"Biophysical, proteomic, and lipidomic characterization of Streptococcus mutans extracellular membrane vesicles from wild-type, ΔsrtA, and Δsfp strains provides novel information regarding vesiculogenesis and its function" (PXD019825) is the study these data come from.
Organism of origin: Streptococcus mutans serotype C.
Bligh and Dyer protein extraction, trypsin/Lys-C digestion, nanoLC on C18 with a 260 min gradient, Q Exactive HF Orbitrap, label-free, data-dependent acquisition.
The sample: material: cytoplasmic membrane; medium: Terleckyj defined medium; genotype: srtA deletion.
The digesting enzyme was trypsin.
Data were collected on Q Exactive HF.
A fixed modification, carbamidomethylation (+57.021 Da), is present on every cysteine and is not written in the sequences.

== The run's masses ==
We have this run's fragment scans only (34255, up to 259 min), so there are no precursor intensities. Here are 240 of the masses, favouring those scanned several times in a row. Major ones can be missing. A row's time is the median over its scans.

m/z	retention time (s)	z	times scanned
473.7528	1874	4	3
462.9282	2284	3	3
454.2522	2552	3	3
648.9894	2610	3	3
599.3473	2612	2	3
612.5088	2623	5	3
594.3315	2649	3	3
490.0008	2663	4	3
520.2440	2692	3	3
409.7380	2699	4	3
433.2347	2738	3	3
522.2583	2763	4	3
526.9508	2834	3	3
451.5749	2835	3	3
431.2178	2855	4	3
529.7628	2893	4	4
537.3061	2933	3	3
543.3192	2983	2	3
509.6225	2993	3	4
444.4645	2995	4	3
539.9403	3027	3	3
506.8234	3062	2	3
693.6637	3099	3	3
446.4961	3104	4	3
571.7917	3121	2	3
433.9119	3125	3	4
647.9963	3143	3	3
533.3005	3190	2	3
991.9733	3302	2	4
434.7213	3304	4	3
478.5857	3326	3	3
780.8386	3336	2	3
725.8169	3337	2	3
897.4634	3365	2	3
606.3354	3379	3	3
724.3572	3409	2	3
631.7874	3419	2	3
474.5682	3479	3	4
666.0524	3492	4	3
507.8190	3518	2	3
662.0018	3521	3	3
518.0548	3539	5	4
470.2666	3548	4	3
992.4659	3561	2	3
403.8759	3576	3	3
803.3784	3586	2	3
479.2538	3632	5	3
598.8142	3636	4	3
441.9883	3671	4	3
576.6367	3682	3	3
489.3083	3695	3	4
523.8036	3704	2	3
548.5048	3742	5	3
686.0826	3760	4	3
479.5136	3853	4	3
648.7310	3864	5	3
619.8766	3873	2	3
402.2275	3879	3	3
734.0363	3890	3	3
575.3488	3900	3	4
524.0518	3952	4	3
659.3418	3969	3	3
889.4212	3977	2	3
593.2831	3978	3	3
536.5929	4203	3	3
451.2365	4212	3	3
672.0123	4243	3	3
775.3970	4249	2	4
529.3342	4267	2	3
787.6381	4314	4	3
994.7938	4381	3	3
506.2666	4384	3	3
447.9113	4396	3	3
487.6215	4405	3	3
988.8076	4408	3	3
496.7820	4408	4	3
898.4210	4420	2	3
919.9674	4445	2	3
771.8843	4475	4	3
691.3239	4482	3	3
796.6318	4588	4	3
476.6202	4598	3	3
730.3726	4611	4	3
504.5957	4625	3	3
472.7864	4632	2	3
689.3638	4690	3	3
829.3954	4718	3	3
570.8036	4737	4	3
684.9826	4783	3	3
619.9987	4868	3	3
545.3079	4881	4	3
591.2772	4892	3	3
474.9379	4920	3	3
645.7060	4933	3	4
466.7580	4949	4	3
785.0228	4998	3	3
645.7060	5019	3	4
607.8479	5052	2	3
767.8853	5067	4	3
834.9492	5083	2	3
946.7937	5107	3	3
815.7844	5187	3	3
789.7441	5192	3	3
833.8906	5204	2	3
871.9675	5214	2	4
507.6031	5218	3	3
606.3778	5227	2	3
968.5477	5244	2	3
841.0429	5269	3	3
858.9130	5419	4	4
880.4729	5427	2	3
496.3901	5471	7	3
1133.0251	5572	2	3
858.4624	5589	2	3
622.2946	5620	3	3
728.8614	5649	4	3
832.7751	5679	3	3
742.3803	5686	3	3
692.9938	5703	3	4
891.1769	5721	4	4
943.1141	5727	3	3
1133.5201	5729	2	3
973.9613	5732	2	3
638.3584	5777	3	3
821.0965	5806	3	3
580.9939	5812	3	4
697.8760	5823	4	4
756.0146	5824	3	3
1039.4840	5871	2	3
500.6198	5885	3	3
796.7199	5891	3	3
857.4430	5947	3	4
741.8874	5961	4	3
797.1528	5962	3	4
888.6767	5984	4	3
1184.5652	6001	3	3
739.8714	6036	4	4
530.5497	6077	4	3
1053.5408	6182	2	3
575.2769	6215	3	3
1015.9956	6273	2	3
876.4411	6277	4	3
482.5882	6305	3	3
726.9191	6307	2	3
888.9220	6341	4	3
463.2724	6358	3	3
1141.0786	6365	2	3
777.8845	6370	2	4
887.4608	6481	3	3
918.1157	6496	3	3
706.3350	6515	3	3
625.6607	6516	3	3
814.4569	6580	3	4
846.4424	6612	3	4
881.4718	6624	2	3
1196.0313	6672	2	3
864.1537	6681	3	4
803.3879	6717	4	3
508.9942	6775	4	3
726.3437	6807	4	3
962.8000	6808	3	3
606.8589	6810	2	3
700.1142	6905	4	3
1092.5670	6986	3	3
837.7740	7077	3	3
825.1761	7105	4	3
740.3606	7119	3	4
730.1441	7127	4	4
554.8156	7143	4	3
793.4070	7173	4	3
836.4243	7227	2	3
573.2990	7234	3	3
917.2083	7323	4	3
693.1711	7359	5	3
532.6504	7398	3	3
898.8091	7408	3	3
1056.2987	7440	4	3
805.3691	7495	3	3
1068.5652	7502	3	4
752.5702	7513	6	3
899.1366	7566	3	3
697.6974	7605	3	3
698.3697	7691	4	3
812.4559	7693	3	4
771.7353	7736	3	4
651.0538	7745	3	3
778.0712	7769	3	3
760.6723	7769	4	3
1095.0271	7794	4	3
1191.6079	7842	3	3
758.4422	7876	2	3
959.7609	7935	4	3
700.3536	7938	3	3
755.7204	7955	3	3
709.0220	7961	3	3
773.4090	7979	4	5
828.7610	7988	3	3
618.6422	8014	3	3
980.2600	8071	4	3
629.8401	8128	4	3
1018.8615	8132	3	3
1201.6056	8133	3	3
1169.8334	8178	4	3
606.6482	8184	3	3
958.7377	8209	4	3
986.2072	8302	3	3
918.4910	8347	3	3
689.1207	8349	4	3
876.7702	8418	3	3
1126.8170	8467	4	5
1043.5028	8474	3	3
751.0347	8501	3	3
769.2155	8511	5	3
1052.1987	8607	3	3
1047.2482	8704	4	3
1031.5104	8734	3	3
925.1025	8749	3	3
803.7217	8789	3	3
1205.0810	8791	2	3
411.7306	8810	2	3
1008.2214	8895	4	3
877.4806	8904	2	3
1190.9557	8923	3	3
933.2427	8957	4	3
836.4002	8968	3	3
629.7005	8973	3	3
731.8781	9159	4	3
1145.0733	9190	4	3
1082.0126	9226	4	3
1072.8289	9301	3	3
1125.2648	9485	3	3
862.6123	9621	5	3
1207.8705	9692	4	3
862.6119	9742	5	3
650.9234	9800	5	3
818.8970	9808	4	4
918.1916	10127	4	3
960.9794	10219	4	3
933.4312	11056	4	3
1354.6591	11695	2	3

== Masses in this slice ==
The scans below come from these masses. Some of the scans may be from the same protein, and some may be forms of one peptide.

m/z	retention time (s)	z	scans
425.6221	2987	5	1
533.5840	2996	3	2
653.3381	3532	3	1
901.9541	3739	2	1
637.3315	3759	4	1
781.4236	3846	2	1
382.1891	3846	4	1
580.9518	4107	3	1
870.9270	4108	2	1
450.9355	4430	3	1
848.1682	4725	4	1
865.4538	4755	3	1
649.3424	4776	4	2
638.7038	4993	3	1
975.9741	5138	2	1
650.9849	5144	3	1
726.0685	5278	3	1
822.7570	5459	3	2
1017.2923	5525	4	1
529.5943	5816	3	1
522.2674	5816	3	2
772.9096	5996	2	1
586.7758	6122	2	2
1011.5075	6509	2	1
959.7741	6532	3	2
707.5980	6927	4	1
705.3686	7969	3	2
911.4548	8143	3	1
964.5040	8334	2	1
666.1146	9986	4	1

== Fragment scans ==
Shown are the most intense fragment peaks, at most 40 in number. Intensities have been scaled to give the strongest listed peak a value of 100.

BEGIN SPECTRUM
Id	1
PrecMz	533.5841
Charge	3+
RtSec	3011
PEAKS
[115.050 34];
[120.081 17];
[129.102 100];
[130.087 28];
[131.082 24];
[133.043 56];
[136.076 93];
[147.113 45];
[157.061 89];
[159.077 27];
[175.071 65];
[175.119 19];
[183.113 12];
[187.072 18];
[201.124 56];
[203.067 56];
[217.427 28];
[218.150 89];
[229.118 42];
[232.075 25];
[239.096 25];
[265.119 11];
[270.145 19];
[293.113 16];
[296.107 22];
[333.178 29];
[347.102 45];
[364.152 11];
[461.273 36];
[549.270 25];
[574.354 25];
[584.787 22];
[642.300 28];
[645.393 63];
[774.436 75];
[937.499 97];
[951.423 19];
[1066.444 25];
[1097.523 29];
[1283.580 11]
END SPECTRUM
Assignments: y1 +K = 147.11, y2 +A = 218.15, y3 +D = 333.18, y4 +K = 461.27, y5 +L = 574.35, y6 +A = 645.39, y7 +E = 774.44, y8 +Y = 937.50, y9 +C = 1097.52, y9^2 = 549.27, y10^2 +A = 584.79, y11^2 +D = 642.30, b2 +SD = 203.07, y1-H2O = 129.10, y1-NH3 = 130.09, y2-NH3 = 201.12, a2 = 175.07, int. DA-CO = 159.08, int. DA = 187.07, int. DI = 229.12, int. AC = 232.08, int. YE-CO = 265.12, int. YE = 293.11, int. DAC = 347.10, int. YEA = 364.15, Imm-C(cam) = 133.04, Imm-Y = 136.08
Sequence: SDIDACYEALKDAK
Probability correct: 99%
From: 2-isopropylmalate synthase (leuA, A0AAX1K392)

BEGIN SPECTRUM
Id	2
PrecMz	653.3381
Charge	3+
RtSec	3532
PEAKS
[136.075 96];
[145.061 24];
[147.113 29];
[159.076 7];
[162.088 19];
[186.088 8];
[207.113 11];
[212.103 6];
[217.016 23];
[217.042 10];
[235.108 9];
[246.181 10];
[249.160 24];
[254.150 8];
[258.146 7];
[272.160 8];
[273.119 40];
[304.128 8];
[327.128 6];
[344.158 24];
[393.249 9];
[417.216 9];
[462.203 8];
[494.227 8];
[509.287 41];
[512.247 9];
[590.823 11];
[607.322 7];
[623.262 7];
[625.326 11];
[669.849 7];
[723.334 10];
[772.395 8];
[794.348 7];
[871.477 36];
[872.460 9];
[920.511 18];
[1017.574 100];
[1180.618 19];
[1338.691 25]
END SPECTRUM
Assignments: y1 +K = 147.11, y2 +V = 246.18, y3 +F = 393.25, y8 = 920.51, y9 +P = 1017.57, y9^2 = 509.29, y10 +Y = 1180.62, y10^2 = 590.82, y12 +GT = 1338.69, y12^2 = 669.85, b2 +SG = 145.06, b3 +Q = 273.12, b4 +A = 344.16, b4-NH3 = 327.13, int. GT = 159.08, int. GQ = 186.09, int. AY-CO = 207.11, int. PN = 212.10, int. AY = 235.11, int. IGT-H2O = 254.15, int. IGT = 272.16, int. PNGDK = 512.25, int. PNGDKI = 625.33, Imm-Y = 136.08
Sequence: SGQAYIGTYPNGDKIFVK
Probability correct: 99%
From: Phosphotransferase family protein (IGS65_005795, A0AAX1K1D4)

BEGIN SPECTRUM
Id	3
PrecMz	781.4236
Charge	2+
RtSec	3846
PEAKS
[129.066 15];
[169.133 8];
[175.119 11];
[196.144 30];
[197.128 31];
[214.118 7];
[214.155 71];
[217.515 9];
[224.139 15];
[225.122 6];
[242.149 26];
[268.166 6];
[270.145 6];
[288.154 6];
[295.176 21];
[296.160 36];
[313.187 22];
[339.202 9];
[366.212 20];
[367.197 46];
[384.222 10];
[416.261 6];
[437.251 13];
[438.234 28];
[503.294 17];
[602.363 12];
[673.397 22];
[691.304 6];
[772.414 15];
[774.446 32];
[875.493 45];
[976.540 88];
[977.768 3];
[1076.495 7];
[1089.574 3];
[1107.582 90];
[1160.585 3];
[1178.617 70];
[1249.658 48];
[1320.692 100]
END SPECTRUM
Assignments: y1 +R = 175.12, y4 +GLA = 416.26, y5 +S = 503.29, y6 +V = 602.36, y7 +A = 673.40, y8 +T = 774.45, y9 +T = 875.49, y10 +T = 976.54, y11 +M = 1107.58, y12 +A = 1178.62, y13 +A = 1249.66, y14 +A = 1320.69, b2 +QI = 242.15, b3 +A = 313.19, b4 +A = 384.22, y11-H2O = 1089.57, b2-H2O = 224.14, b2-NH3 = 225.12, b3-H2O = 295.18, b3-NH3 = 296.16, b4-H2O = 366.21, b4-NH3 = 367.20, b5-H2O = 437.25, b5-NH3 = 438.23, a2 = 214.16, precursor-H2O^2 = 772.41, int. AAA = 214.12
Sequence: QIAAAMTTTAVSGLAR
Probability correct: 99%
From: 2-isopropylmalate synthase (leuA, A0AAX1K392)

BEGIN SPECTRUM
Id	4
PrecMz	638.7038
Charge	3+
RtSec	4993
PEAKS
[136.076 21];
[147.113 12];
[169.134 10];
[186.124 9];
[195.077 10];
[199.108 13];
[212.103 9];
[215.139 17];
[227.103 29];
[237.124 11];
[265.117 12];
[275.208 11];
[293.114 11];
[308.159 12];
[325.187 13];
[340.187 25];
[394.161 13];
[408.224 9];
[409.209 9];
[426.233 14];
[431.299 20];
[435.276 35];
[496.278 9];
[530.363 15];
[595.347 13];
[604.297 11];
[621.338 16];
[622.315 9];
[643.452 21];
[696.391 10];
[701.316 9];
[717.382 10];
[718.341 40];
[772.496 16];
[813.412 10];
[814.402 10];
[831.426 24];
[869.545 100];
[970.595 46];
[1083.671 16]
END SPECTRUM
Assignments: y1 +K = 147.11, y2 +K = 275.21, y4 +GV = 431.30, y5 +V = 530.36, y6 +L = 643.45, y7 +E = 772.50, y8 +P = 869.55, y8^2 = 435.28, y9 +T = 970.60, y10 +I = 1083.67, b2 +NP = 212.10, b3 +L = 325.19, b4 +T = 426.23, b6 +YE = 718.34, b7 +I = 831.43, b2-NH3 = 195.08, b3-NH3 = 308.16, b4-H2O = 408.22, b4-NH3 = 409.21, b6-NH3 = 701.32, b7-H2O = 813.41, b7-NH3 = 814.40, int. TP = 199.11, int. LT = 215.14, int. PE = 227.10, int. TY-CO = 237.12, int. TY = 265.12, int. YE = 293.11, int. PEL = 340.19, int. TYE = 394.16, int. PELVG = 496.28, int. PELVGV = 595.35, int. PLTYE = 604.30, int. PLTYEI = 717.38, Imm-Y = 136.08
Sequence: NPLTYEIITPELVGVKK
Probability correct: 98%
From: 2-isopropylmalate synthase (leuA, A0AAX1K392)

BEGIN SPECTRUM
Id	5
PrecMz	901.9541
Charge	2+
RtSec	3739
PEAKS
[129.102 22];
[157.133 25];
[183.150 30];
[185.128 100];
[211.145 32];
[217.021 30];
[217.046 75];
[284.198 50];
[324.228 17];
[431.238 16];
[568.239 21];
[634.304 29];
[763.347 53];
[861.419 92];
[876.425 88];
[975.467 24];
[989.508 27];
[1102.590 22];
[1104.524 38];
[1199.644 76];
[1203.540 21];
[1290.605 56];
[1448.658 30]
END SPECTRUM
Assignments: y3 +HFK = 431.24, y7 = 861.42, y8 +N = 975.47, y9 +E = 1104.52, y11 +SV = 1290.61, y13 +GT = 1448.66, b2 +AL = 185.13, b3 +V = 284.20, y1-H2O = 129.10, a2 = 157.13
Sequence: ALVAGTSVENPEGFHFK
Probability correct: 99%
From: 2-isopropylmalate synthase (leuA, A0AAX1K392)

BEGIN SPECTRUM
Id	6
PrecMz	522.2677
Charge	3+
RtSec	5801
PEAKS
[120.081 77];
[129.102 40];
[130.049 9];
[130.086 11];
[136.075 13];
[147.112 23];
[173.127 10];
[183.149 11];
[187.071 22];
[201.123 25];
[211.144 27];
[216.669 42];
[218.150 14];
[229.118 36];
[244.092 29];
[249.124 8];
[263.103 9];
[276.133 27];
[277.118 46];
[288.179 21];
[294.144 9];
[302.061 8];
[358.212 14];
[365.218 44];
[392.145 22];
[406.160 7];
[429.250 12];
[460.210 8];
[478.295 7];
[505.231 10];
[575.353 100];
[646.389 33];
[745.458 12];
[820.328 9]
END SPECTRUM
Assignments: y1 +K = 147.11, y2 +A = 218.15, y3 +F = 365.22, y4 +L = 478.30, y5 +P = 575.35, y5^2 = 288.18, y6 +A = 646.39, y7 +V = 745.46, b2 +LD = 229.12, b4 +FE = 505.23, b7 +EGE = 820.33, y1-H2O = 129.10, y1-NH3 = 130.09, y8-NH3^2 = 429.25, a2 = 201.12, int. PL-CO = 183.15, int. EG = 187.07, int. PL = 211.14, int. FE-CO = 249.12, int. DF = 263.10, int. FE = 277.12, int. PLF = 358.21, int. DFE = 392.15, int. FEE = 406.16, Imm-F = 120.08
Sequence: LDFEEGEVAPLFAK
Probability correct: 99%
From: 2-isopropylmalate synthase (leuA, A0AAX1K392)

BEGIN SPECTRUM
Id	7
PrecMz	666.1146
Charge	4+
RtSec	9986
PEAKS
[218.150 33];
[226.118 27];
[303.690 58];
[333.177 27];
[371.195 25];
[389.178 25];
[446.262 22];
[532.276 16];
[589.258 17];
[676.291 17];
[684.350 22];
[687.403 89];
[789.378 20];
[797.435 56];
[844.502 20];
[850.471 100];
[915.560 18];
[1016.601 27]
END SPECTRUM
Assignments: y2 +AK = 218.15, y3 +D = 333.18, y4 +I = 446.26, y7 +GAI = 687.40, y8 +Y = 850.47, b6 = 684.35, b7 +L = 797.44, int. PQ = 226.12, int. LEQ = 371.20, int. PQYAE = 589.26, int. PQYAES = 676.29
Sequence: EAILEQLLPQYAESLIYGAIIDAK
Probability correct: 90%
From: ATP synthase gamma chain (atpG, P95788)

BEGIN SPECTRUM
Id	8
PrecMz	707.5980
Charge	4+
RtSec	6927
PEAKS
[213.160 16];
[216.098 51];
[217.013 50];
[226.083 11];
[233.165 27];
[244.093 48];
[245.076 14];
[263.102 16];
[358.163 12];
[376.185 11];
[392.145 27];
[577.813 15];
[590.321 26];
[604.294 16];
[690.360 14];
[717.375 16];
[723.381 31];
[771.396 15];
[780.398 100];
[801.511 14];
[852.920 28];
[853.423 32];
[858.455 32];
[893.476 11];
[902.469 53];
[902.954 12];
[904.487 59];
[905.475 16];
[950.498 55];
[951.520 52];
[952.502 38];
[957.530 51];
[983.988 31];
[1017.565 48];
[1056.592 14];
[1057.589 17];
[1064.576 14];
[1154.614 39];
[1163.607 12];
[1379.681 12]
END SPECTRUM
Assignments: y5 = 590.32, y8 +NSL = 904.49, y9 +I = 1017.57, y10 +H = 1154.61, y10^2 = 577.81, y13^2 +YSH = 771.40, b2 +NE = 244.09, b2-H2O = 226.08, a2 = 216.10, int. DEL = 358.16, int. LFD = 376.19, int. FDE = 392.15
Sequence: NELFDELYVCYSHHINSLTSQVR picked at isotope +3
Probability correct: 85%
From: ATP synthase gamma chain (atpG, P95788)

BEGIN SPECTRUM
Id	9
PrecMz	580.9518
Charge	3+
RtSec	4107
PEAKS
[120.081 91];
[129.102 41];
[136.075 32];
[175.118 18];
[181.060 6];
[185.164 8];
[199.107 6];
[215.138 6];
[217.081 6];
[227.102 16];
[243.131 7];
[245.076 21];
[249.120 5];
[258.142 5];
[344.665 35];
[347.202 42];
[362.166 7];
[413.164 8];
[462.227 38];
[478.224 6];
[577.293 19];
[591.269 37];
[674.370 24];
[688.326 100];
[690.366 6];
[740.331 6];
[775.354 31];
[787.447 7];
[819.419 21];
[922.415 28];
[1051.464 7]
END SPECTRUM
Assignments: y1 +R = 175.12, y3 +AT = 347.20, y4 +D = 462.23, y5 +E = 591.27, y6 +P = 688.33, y6^2 = 344.67, y7 +S = 775.35, y8 +F = 922.42, y9 +E = 1051.46, b4 = 478.22, b5 +V = 577.29, b7 +IE = 819.42, b2-NH3 = 199.11, int. IE-CO = 215.14, int. ED-CO = 217.08, int. PE = 227.10, int. IE = 243.13, int. ED = 245.08, int. FDV = 362.17, int. PEDA = 413.16, Imm-F = 120.08
Sequence: SKFDVIEFSPEDATR
Probability correct: 98%
From: 2-isopropylmalate synthase (leuA, A0AAX1K392)

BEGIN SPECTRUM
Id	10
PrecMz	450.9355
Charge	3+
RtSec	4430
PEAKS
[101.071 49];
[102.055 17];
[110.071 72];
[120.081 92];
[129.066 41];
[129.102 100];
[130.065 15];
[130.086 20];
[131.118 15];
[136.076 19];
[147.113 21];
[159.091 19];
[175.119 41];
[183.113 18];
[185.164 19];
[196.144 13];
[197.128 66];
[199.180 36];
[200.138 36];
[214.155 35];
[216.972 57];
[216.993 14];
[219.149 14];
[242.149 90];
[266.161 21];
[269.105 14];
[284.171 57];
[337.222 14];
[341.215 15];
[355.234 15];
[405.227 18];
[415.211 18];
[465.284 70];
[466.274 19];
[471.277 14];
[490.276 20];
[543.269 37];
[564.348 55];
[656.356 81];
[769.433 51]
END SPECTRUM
Assignments: y1 +K = 147.11, y2 +H = 284.17, y3 +M = 415.21, y4 +Q = 543.27, y5 +L = 656.36, y6 +L = 769.43, b2 +QI = 242.15, b3 +I = 355.23, y1-H2O = 129.10, y1-NH3 = 130.09, y2-H2O = 266.16, y8-NH3^2 = 490.28, b3-H2O = 337.22, b4-H2O = 465.28, b5-H2O = 564.35, a1 = 101.07, a2 = 214.16, int. MH = 269.11, int. IQV = 341.22, Imm-H = 110.07
Sequence: QIIQVLLQMHK
Probability correct: 99%
From: Phosphotransferase family protein (IGS65_005795, A0AAX1K1D4)

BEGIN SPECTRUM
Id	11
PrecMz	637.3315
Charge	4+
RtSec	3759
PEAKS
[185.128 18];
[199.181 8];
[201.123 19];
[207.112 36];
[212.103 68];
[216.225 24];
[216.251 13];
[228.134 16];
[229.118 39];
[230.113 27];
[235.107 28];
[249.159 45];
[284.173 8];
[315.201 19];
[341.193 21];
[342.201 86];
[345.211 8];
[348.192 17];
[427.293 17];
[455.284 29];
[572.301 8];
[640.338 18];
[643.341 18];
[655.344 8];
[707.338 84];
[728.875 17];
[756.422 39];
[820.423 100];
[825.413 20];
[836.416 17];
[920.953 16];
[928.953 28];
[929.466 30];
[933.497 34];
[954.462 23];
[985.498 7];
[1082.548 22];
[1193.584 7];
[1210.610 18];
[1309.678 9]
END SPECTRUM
Assignments: y2 +HK = 284.17, y3 +G = 341.19, y6 +GEI = 640.34, y8 +NA = 825.41, y9 +E = 954.46, y10 +K = 1082.55, y11 +Q = 1210.61, y12 +V = 1309.68, y12^2 = 655.34, y13^2 +F = 728.88, y15^2 +NT = 836.42, y17^2 +NA = 928.95, y18^2 +I = 985.50, b3 +ASA = 230.11, y11-NH3 = 1193.58, b3-H2O = 212.10, int. IAY = 348.19
Sequence: ASAIAYINANTFVQKENAGEIGHK
Probability correct: 99%
From: 2-isopropylmalate synthase (leuA, A0AAX1K392)
Probably co-isolated: IDLIIAGM[+15.9949]SPTK, 2+, precursor 637.85. Ions: b2 = 229.12, b3 = 342.20, y3 = 345.21, b4 = 455.28, y7 = 707.34, y8 = 820.42, y9 = 933.50

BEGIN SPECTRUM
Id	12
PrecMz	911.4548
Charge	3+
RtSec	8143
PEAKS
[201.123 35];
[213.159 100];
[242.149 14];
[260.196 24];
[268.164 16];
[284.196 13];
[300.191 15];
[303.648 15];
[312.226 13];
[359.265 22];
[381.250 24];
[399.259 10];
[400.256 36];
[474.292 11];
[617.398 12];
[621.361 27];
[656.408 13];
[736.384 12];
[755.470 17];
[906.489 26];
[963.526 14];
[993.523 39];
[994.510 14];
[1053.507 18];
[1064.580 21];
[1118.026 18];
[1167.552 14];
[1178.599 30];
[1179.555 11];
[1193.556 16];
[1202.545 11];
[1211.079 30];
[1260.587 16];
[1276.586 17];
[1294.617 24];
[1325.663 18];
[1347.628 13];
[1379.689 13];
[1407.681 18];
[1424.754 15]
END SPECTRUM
Assignments: y2 +LK = 260.20, y3 +V = 359.27, y4 +D = 474.29, y5 +F = 621.36, y6 +D = 736.38, y8 +GL = 906.49, y9 +S = 993.52, y10 +A = 1064.58, y11 +N = 1178.60, y12 +F = 1325.66, y19^2 = 1053.51, y20^2 +E = 1118.03, y21^2 +V = 1167.55, y22^2 +S = 1211.08, y23^2 +V = 1260.59, b2 +VL = 213.16, b3 +V = 312.23, b4 +S = 399.26, b11 = 1193.56, b12 +T = 1294.62, b13 +I = 1407.68, y22-NH3^2 = 1202.55, b4-H2O = 381.25, b12-H2O = 1276.59, int. LVS = 300.19
Sequence: VLVSVENVDTDTIFNASGLDFDVLK + a sodium ion in place of a proton (+21.982 Da) (site open)
Probability correct: 90%
From: 2-isopropylmalate synthase (leuA, A0AAX1K392)

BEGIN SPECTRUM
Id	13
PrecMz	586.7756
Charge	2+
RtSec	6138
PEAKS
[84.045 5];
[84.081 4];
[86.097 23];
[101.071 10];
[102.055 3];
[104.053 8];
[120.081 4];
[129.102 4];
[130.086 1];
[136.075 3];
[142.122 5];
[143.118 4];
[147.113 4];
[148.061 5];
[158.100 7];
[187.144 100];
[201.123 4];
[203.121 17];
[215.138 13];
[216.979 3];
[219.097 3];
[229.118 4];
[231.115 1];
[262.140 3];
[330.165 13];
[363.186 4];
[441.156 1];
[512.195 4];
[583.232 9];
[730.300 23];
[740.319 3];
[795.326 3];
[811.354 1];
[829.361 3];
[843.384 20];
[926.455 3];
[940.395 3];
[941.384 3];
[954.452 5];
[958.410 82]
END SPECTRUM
Assignments: no assignments
Sequence: no confident match

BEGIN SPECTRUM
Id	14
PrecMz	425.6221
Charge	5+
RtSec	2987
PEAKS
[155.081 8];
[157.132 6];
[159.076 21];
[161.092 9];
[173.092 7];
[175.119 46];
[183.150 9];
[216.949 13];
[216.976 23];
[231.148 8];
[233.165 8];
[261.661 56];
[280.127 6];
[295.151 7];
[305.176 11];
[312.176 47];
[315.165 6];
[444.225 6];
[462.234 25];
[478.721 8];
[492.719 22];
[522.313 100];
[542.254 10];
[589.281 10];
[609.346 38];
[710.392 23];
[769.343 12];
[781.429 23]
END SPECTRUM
Assignments: y1 +R = 175.12, y2 +H = 312.18, y4 +PI = 522.31, y4^2 = 261.66, y5 +S = 609.35, y5^2 = 305.18, y6 +T = 710.39, y7 +A = 781.43, b3 +DAK = 315.17, b4 +F = 462.23, b8^2 = 492.72, b9^2 +V = 542.25, y2-NH3 = 295.15, b4-H2O = 444.23, a2 = 159.08, int. AT-H2O = 155.08, int. AT = 173.09, int. PQCHVF = 769.34
Sequence: DAKFPQCHVFIATSPIHR
Probability correct: 99%
From: 2-isopropylmalate synthase (leuA, A0AAX1K392)

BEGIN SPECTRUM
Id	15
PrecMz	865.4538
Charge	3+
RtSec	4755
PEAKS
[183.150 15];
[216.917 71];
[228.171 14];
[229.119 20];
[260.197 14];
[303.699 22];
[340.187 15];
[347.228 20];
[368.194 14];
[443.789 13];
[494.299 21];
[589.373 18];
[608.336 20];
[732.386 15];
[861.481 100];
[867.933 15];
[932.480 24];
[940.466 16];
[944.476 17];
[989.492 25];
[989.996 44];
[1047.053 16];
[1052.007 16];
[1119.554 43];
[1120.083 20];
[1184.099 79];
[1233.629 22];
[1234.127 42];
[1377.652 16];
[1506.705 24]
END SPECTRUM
Assignments: y2 +IK = 260.20, y3 +S = 347.23, y4 +F = 494.30, y5 +N = 608.34, y8 +PGV = 861.48, y18^2 = 989.49, y20^2 +FL = 1119.55, y21^2 +E = 1184.10, y22^2 +V = 1233.63, b2 +KV = 228.17, b6 = 732.39, b17^2 = 944.48, b3-NH3 = 340.19, int. VE = 229.12, int. PGVN = 368.19, y18^2 13C = 990.00, y22^2 13C = 1234.13
Sequence: KVEFLDTTLRDGEQTPGVNFSIK
Probability correct: 99%
From: 2-isopropylmalate synthase (leuA, A0AAX1K392)

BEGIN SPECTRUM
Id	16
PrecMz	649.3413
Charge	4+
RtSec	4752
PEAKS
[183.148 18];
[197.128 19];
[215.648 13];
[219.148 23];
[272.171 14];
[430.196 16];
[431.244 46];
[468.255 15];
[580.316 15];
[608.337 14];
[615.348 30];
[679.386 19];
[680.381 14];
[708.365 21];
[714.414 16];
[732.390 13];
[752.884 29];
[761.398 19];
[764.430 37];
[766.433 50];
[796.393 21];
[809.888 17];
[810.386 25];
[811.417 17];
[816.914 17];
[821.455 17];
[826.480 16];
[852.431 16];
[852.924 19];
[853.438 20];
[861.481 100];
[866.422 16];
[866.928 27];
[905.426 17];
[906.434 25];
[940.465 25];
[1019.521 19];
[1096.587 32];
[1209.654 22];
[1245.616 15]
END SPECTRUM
The same neutral mass as scan 15, in a different charge state and at about the same time. Recurring here: that scan's b6, y5 and y8.
Assignments: y5 = 608.34, y7 +GV = 764.43, y8 +P = 861.48, y8^2 = 431.24, b6 = 732.39, b13^2 = 752.88, b14^2 +Q = 816.91
Sequence: KVEFLDTTLRDGEQTPGVNFSIK
Probability correct: 90%
From: 2-isopropylmalate synthase (leuA, A0AAX1K392)

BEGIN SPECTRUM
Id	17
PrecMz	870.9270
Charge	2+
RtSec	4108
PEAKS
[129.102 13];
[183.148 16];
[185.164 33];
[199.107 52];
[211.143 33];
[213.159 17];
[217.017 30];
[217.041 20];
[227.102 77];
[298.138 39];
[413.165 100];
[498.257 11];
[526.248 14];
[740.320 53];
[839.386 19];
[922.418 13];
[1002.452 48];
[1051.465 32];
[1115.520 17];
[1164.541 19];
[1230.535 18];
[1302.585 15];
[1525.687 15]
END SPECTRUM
Assignments: y8 = 922.42, y9 +E = 1051.47, y9^2 = 526.25, y10 +I = 1164.54, y13 +FDV = 1525.69, b2-NH3 = 199.11, int. PEDA = 413.17
Sequence: SKFDVIEFSPEDATR
Probability correct: 90%
Alternative assignments: VLPEADIYVYDNNSK picked at isotope +1, 5%
More than one sequence is compatible with the scan.
From: 2-isopropylmalate synthase (leuA, A0AAX1K392)

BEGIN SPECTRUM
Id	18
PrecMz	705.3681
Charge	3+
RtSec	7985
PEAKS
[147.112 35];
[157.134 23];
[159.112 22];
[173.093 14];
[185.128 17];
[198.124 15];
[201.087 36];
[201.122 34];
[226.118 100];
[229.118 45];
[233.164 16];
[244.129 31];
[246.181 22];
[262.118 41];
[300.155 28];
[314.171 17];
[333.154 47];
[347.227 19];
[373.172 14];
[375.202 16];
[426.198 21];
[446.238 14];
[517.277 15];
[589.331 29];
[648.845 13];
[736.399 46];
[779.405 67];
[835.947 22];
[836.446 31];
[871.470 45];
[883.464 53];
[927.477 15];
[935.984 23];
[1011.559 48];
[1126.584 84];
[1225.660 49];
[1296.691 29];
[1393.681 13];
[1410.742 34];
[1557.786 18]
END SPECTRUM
Assignments: y1 +K = 147.11, y2 +V = 246.18, y3 +T = 347.23, y5 +NQ = 589.33, y6 +F = 736.40, y7 +F = 883.46, y8 +K = 1011.56, y9 +D = 1126.58, y10 +V = 1225.66, y11 +A = 1296.69, y11^2 = 648.85, y12 +N = 1410.74, y13 +F = 1557.79, y13^2 = 779.41, y14^2 +I = 835.95, y15^2 +A = 871.47, y16^2 +E = 935.98, b3 +GSV = 244.13, b4 +E = 373.17, y16-NH3^2 = 927.48, b3-H2O = 226.12, b5-H2O = 426.20, int. AI-CO = 157.13, int. EA-CO = 173.09, int. AI = 185.13, int. EA = 201.09, int. TV = 201.12, int. VE = 229.12, int. FN = 262.12, int. VEA = 300.16, int. EAI = 314.17, int. FNA = 333.15, int. IFN = 375.20, int. AIFN = 446.24, y14^2 13C = 836.45
Sequence: GSVEAIFNAVDKFFNQTVK
Probability correct: 99%
From: 2-isopropylmalate synthase (leuA, A0AAX1K392)

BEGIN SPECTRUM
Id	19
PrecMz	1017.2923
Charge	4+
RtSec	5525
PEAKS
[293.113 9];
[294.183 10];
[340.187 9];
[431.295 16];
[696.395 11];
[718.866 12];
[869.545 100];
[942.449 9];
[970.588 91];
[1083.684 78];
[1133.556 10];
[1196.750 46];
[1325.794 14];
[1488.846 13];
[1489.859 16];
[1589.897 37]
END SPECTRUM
Assignments: y4 = 431.30, y8 = 869.55, y9 +T = 970.59, y10 +I = 1083.68, y11 +I = 1196.75, y12 +E = 1325.79, y13 +Y = 1488.85, y14 +T = 1589.90, b22^2 = 1133.56, int. YE = 293.11, int. PEL = 340.19, y13 13C = 1489.86
Sequence: AVVGGNAFSHESGIHQDGFLKNPLTYEIITPELVGVKK picked at isotope +1
Probability correct: 55%
From: 2-isopropylmalate synthase (leuA, A0AAX1K392), if the peptide is right

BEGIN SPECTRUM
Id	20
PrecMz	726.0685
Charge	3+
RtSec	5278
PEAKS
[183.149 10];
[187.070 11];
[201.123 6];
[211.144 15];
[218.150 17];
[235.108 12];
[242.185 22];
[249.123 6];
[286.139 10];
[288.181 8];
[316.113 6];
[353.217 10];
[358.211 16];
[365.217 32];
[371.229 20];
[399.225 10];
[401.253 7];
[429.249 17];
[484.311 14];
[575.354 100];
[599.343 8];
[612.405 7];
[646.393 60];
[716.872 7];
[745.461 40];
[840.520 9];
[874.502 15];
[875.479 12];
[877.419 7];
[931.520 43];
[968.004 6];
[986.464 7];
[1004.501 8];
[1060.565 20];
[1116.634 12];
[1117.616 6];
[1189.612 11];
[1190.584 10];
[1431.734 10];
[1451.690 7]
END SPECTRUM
Relative to scan 6, the neutral mass is about 611.40 Da heavier. Recurring here: that scan's y2, y3, y5, y5^2, y6 and y7. Shifted by that mass: scan 6's b2 to 840.52 (b7 here), b4 to 1116.63 (b9 here), b7 to 1431.73 (b12 here).
Assignments: y2 +AK = 218.15, y3 +F = 365.22, y5 +PL = 575.35, y5^2 = 288.18, y6 +A = 646.39, y7 +V = 745.46, y8 +E = 874.50, y9 +G = 931.52, y10 +E = 1060.57, y11 +E = 1189.61, y13 +DF = 1451.69, y17^2 = 968.00, b2 +LK = 242.19, b3 +E = 371.23, b4 +L = 484.31, b5 +K = 612.41, b7 +LD = 840.52, b9 +FE = 1116.63, b12 +EGE = 1431.73, y2-NH3 = 201.12, y8-NH3^2 = 429.25, b3-H2O = 353.22, int. PL-CO = 183.15, int. EG = 187.07, int. PL = 211.14, int. GEV = 286.14, int. EEG = 316.11, int. PLF = 358.21
Sequence: LKELKLDFEEGEVAPLFAK
Probability correct: 99%
From: 2-isopropylmalate synthase (leuA, A0AAX1K392)

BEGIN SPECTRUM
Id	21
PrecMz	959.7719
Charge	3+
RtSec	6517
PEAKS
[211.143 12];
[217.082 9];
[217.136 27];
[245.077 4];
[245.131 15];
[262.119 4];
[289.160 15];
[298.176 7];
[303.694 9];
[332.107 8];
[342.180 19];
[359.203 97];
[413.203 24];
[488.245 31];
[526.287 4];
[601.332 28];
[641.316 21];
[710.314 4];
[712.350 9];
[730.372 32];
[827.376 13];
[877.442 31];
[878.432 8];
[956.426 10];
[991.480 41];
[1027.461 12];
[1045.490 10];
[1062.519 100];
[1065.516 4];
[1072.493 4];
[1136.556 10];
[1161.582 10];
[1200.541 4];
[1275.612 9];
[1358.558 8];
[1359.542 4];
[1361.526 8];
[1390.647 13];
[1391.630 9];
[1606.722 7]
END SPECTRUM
Assignments: y3 +PSR = 359.20, y4 +E = 488.25, y5 +L = 601.33, y6 +E = 730.37, y7 +F = 877.44, y8 +N = 991.48, y9 +A = 1062.52, y10 +V = 1161.58, y11 +N = 1275.61, y12 +D = 1390.65, y14 +SE = 1606.72, b2 +ML = 245.13, b3 +P = 342.18, b11 = 1200.54, y6-H2O = 712.35, y9-NH3 = 1045.49, a2 = 217.14, int. LP = 211.14, int. SE = 217.08, int. DE = 245.08, int. NF = 262.12, int. PIS = 298.18, int. SED = 332.11, int. PISD = 413.20, int. PISDL = 526.29, int. PISDLD = 641.32
Sequence: MLPISDLDADEASEDNVANFELEPSR
Probability correct: 99%
From: ATP synthase gamma chain (atpG, P95788)

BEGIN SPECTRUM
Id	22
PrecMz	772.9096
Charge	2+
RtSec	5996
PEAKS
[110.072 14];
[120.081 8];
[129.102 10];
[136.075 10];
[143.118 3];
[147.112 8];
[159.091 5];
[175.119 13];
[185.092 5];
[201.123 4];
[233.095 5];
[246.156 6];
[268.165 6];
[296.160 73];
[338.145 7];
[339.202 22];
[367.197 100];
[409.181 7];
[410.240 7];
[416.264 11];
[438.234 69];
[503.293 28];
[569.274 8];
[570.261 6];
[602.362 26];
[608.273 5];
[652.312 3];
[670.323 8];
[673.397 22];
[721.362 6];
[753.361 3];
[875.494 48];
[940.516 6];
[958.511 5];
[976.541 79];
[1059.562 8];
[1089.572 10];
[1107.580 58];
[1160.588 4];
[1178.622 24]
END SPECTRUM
Against scan 3, the neutral mass is about 17.03 Da lighter. Recurring here: that scan's y4, y5, y6, y7, y9, y10, y11 and y12. Shifted by that mass: that scan's b3 to 296.16, b4 to 367.20.
Assignments: y1 +R = 175.12, y2 +A = 246.16, y4 +GL = 416.26, y5 +S = 503.29, y6 +V = 602.36, y7 +A = 673.40, y9 +TT = 875.49, y10 +T = 976.54, y11 +M = 1107.58, y12 +A = 1178.62, b3 +[-17.0265]-QIA = 296.16, b4 +A = 367.20, b5 +A = 438.23, b6 +M = 569.27, b7 +T = 670.32, y11-H2O = 1089.57, b7-H2O = 652.31, b8-H2O = 753.36, a3 = 268.17, a4 = 339.20, a5 = 410.24, int. MT = 233.10
Sequence: [-17.0265]-QIAAAMTTTAVSGLAR
Probability correct: 99%
From: 2-isopropylmalate synthase (leuA, A0AAX1K392)

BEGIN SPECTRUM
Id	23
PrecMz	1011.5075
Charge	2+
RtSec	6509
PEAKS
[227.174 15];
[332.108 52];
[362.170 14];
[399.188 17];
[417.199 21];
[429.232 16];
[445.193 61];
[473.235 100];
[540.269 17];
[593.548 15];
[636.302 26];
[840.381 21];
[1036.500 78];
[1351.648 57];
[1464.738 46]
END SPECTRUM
Assignments: y4 = 473.24, y5 +Y = 636.30, y7 +GF = 840.38, y9 +PV = 1036.50, y12 +SDL = 1351.65, y13 +I = 1464.74, b3 +ESD = 332.11, b4 +I = 445.19, b5-H2O = 540.27, a4 = 417.20, int. II = 227.17, int. SDII = 429.23
Sequence: ESDIIISDLPVGFYPNDK
Probability correct: 90%
From: DNA methylase adenine-specific domain-containing protein (SMU_1979c, Q8DS56)

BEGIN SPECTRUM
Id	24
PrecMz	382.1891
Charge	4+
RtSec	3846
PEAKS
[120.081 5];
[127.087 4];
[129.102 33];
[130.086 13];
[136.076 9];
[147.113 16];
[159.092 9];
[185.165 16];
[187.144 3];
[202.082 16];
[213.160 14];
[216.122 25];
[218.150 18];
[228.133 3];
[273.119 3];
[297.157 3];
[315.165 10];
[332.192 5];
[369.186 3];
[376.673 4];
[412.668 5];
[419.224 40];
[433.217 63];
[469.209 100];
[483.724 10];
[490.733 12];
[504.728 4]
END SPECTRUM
Assignments: no assignments
Sequence: unassigned

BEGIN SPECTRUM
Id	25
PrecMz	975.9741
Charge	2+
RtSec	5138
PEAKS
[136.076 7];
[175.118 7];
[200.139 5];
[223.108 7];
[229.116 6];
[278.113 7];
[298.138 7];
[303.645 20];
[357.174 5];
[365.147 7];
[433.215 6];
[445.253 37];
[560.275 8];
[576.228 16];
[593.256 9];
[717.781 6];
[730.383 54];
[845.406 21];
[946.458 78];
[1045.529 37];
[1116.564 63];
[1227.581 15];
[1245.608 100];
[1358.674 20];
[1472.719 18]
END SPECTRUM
Assignments: y1 +R = 175.12, y4 +AQA = 445.25, y5 +D = 560.28, y7 +GI = 730.38, y8 +D = 845.41, y9 +T = 946.46, y10 +V = 1045.53, y11 +A = 1116.56, y12 +E = 1245.61, y13 +I = 1358.67, y14 +N = 1472.72, b2 +LD = 229.12, b5 +SYN = 593.26, y12-H2O = 1227.58, b3-H2O = 298.14, b5-NH3 = 576.23, int. YN = 278.11, int. NIE = 357.17, int. SYN = 365.15, Imm-Y = 136.08
Sequence: LDSYNIEAVTDGIDAQAR
Probability correct: 99%
From: 2-isopropylmalate synthase (leuA, A0AAX1K392)

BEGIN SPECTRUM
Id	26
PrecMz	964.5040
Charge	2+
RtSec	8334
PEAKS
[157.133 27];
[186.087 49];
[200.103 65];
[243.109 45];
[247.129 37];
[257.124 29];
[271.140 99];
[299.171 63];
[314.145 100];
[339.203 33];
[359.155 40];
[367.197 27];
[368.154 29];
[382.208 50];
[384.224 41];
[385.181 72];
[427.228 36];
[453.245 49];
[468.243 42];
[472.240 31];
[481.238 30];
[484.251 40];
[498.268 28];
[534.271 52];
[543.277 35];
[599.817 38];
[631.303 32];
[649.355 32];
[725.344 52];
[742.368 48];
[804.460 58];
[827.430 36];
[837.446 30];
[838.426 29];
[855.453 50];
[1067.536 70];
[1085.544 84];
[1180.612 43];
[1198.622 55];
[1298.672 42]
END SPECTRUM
Assignments: y2 +LD = 247.13, y7 = 631.30, b2 +QA = 200.10, b3 +A = 271.14, b4 +I = 384.22, b7 +TQE = 742.37, b8 +I = 855.45, b10 +TE = 1085.54, b11 +I = 1198.62, b4-NH3 = 367.20, b5-NH3 = 468.24, b7-NH3 = 725.34, b8-H2O = 837.45, b8-NH3 = 838.43, b10-H2O = 1067.54, b11-H2O = 1180.61, int. AN = 186.09, int. GAN = 243.11, int. ANA = 257.12, int. NAL = 299.17, int. AGAN = 314.15, int. TQE = 359.16, int. ITQE = 472.24
Sequence: QAAITQEITEIVAGANALD
Probability correct: 99%
From: ATP synthase gamma chain (atpG, P95788)

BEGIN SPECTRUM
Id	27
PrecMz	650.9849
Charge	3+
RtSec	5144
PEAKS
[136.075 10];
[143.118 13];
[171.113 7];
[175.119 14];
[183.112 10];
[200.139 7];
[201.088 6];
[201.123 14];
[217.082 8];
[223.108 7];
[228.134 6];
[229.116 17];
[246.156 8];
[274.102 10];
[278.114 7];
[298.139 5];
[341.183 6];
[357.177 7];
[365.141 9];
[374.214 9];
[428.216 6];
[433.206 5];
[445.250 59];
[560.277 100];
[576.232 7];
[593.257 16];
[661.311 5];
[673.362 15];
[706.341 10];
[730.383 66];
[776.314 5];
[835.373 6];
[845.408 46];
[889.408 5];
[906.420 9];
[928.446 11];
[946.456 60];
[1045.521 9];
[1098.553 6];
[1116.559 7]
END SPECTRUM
Same neutral mass as scan 25, in a different charge state and at about the same time. Recurring here: that scan's y1, y4, y5, y7, y8, y9, y10 and y11.
Assignments: y1 +R = 175.12, y2 +A = 246.16, y3 +Q = 374.21, y4 +A = 445.25, y5 +D = 560.28, y6 +I = 673.36, y7 +G = 730.38, y8 +D = 845.41, y9 +T = 946.46, y10 +V = 1045.52, y11 +A = 1116.56, b2 +LD = 229.12, b5 +SYN = 593.26, b6 +I = 706.34, b7 +E = 835.37, b8 +A = 906.42, y7-NH3^2 = 357.18, y9-H2O = 928.45, y11-H2O = 1098.55, b3-H2O = 298.14, b5-NH3 = 576.23, a2 = 201.12, int. AV-CO = 143.12, int. AV = 171.11, int. NI-CO = 200.14, int. EA = 201.09, int. TD = 217.08, int. NI = 228.13, int. TDG = 274.10, int. YN = 278.11, int. NIEA = 428.22, Imm-Y = 136.08
Sequence: LDSYNIEAVTDGIDAQAR
Probability correct: 99%
From: 2-isopropylmalate synthase (leuA, A0AAX1K392)

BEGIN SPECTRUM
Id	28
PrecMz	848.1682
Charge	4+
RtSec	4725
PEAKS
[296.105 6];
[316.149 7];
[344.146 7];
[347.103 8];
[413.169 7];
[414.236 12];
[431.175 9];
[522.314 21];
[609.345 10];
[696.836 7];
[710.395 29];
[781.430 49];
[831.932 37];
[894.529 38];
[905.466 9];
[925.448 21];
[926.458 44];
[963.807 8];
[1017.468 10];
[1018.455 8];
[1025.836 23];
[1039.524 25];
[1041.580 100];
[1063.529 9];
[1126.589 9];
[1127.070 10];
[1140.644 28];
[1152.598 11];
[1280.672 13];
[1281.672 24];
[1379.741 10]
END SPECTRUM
Relative to scan 14, the neutral mass is about 1265.57 Da heavier. Recurring here: scan 14's y4, y5, y6 and y7.
Assignments: y4 = 522.31, y5 +S = 609.35, y6 +T = 710.40, y7 +A = 781.43, y8 +I = 894.53, y9 +F = 1041.58, y10 +V = 1140.64, y14^2 = 831.93, y15^2 +F = 905.47, y19^2 = 1126.59, b3 +SDI = 316.15, b4 +D = 431.18, b4-H2O = 413.17, int. DID = 344.15, int. DAC = 347.10
Sequence: SDIDACYEALKDAKFPQCHVFIATSPIHR
Probability correct: 90%
From: 2-isopropylmalate synthase (leuA, A0AAX1K392)

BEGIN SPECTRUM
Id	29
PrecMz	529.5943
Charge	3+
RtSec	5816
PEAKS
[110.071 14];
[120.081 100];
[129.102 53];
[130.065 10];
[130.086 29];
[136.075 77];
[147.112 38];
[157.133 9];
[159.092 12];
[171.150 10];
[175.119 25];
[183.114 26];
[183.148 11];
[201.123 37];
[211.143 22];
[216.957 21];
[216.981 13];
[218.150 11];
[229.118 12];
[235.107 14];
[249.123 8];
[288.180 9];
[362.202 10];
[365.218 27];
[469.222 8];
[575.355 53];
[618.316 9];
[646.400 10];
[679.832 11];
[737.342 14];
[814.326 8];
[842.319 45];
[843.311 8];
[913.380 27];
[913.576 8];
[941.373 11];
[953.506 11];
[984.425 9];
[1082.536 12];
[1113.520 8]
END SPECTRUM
Compared with scan 6, the neutral mass is about 21.98 Da heavier. Recurring here: scan 6's b2, y1, y2, y3, y5, y5^2 and y6. Shifted by that mass: scan 6's b7 to 842.32.
Assignments: y1 +K = 147.11, y2 +A = 218.15, y3 +F = 365.22, y3^2 = 183.11, y5 +PL = 575.36, y5^2 = 288.18, y6 +A = 646.40, y9 +GE[+21.9819]V = 953.51, y10 +E = 1082.54, y12^2 +FE = 679.83, y13^2 +D = 737.34, b2 +LD = 229.12, b7 = 842.32, b8 +V = 941.37, y1-H2O = 129.10, y1-NH3 = 130.09, a2 = 201.12, a7 = 814.33, int. PL-CO = 183.15, int. PL = 211.14, Imm-F = 120.08
Sequence: LDFEEGEVAPLFAK with a sodium ion in place of a proton (+21.982 Da); the site is not settled
Probability correct: 90%
From: 2-isopropylmalate synthase (leuA, A0AAX1K392)

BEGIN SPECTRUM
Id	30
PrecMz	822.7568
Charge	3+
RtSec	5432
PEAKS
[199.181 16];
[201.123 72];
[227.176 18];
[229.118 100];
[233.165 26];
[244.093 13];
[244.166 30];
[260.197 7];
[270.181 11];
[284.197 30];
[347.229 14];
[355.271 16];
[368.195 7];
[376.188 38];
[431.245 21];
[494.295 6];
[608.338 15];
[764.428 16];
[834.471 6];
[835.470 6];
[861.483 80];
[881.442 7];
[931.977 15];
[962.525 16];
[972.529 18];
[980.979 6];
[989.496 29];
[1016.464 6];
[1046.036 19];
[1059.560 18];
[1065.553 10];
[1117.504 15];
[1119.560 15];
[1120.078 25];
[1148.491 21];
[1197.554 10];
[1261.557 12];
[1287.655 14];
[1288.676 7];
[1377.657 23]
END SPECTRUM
Relative to scan 16, the neutral mass is about 128.09 Da lighter. Recurring here: scan 16's y5, y7, y8 and y8^2.
Assignments: y2 +IK = 260.20, y3 +S = 347.23, y4 +F = 494.30, y5 +N = 608.34, y7 +GV = 764.43, y8 +P = 861.48, y8^2 = 431.25, y9 +T = 962.53, y17^2 = 931.98, y18^2 +D = 989.50, y19^2 +L = 1046.04, y20^2 +F = 1119.56, b2 +VE = 229.12, b3 +F = 376.19, y18-NH3^2 = 980.98, a2 = 201.12, int. PGVN = 368.20
Sequence: VEFLDTTLRDGEQTPGVNFSIK
Probability correct: 99%
From: 2-isopropylmalate synthase (leuA, A0AAX1K392)

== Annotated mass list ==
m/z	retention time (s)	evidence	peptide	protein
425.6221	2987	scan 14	DAKFPQCHVFIATSPIHR	leuA
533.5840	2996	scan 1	SDIDACYEALKDAK	leuA
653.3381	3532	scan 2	SGQAYIGTYPNGDKIFVK	Phosphotransferase family protein (A0AAX1K1D4)
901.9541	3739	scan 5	ALVAGTSVENPEGFHFK	leuA
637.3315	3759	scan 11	ASAIAYINANTFVQKENAGEIGHK	leuA
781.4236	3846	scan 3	QIAAAMTTTAVSGLAR	leuA
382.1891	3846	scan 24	unassigned	-
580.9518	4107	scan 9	SKFDVIEFSPEDATR	leuA
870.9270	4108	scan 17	SKFDVIEFSPEDATR	leuA
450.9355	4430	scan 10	QIIQVLLQMHK	Phosphotransferase family protein (A0AAX1K1D4)
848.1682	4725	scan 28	SDIDACYEALKDAKFPQCHVFIATSPIHR	leuA
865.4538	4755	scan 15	KVEFLDTTLRDGEQTPGVNFSIK	leuA
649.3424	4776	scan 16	KVEFLDTTLRDGEQTPGVNFSIK	leuA
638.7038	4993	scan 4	NPLTYEIITPELVGVKK	leuA
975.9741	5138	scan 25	LDSYNIEAVTDGIDAQAR	leuA
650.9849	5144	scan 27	LDSYNIEAVTDGIDAQAR	leuA
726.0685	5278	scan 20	LKELKLDFEEGEVAPLFAK	leuA
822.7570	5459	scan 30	VEFLDTTLRDGEQTPGVNFSIK	leuA
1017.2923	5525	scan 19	AVVGGNAFSHESGIHQDGFLKNPLTYEIITPELVGVKK picked at isotope +1 (uncertain)	leuA, if the peptide is right
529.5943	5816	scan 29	LDFEEGEVAPLFAK with a sodium ion in place of a proton (+21.982 Da); the site is not settled	leuA
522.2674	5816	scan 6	LDFEEGEVAPLFAK	leuA
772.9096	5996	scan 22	[-17.0265]-QIAAAMTTTAVSGLAR	leuA
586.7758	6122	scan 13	unassigned	-
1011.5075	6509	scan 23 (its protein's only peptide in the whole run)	ESDIIISDLPVGFYPNDK	DNA methylase adenine-specific domain-containing protein (Q8DS56) (rests on one peptide)
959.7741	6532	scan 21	MLPISDLDADEASEDNVANFELEPSR	atpG
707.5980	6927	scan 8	NELFDELYVCYSHHINSLTSQVR picked at isotope +3	atpG
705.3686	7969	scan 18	GSVEAIFNAVDKFFNQTVK	leuA
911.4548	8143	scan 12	VLVSVENVDTDTIFNASGLDFDVLK + a sodium ion in place of a proton (+21.982 Da) (site open)	leuA
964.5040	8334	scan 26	QAAITQEITEIVAGANALD	atpG
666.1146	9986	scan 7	EAILEQLLPQYAESLIYGAIIDAK	atpG

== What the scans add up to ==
- Scans 1, 3, 4, 5, 6, 9, 11, 12, 14, 15, 16, 17, 18, 20, 22, 25, 27, 28, 29 and 30: 15 peptides of 2-isopropylmalate synthase (leuA, A0AAX1K392). These scans cover residues 3-25, 59-74, 78-106, 130-144, 306-322, 340-358, 376-392 and 426-511 of its 521 residues. Scan 19 may belong here too.
- Scans 2 and 10: 2 peptides of Phosphotransferase family protein (IGS65_005795, A0AAX1K1D4). These scans cover residues 17-34 and 85-95 of its 260 residues.
- Scans 7, 8, 21 and 26: 4 peptides of ATP synthase gamma chain (atpG, P95788). These scans cover residues 165-187, 191-240 and 274-292 of its 292 residues.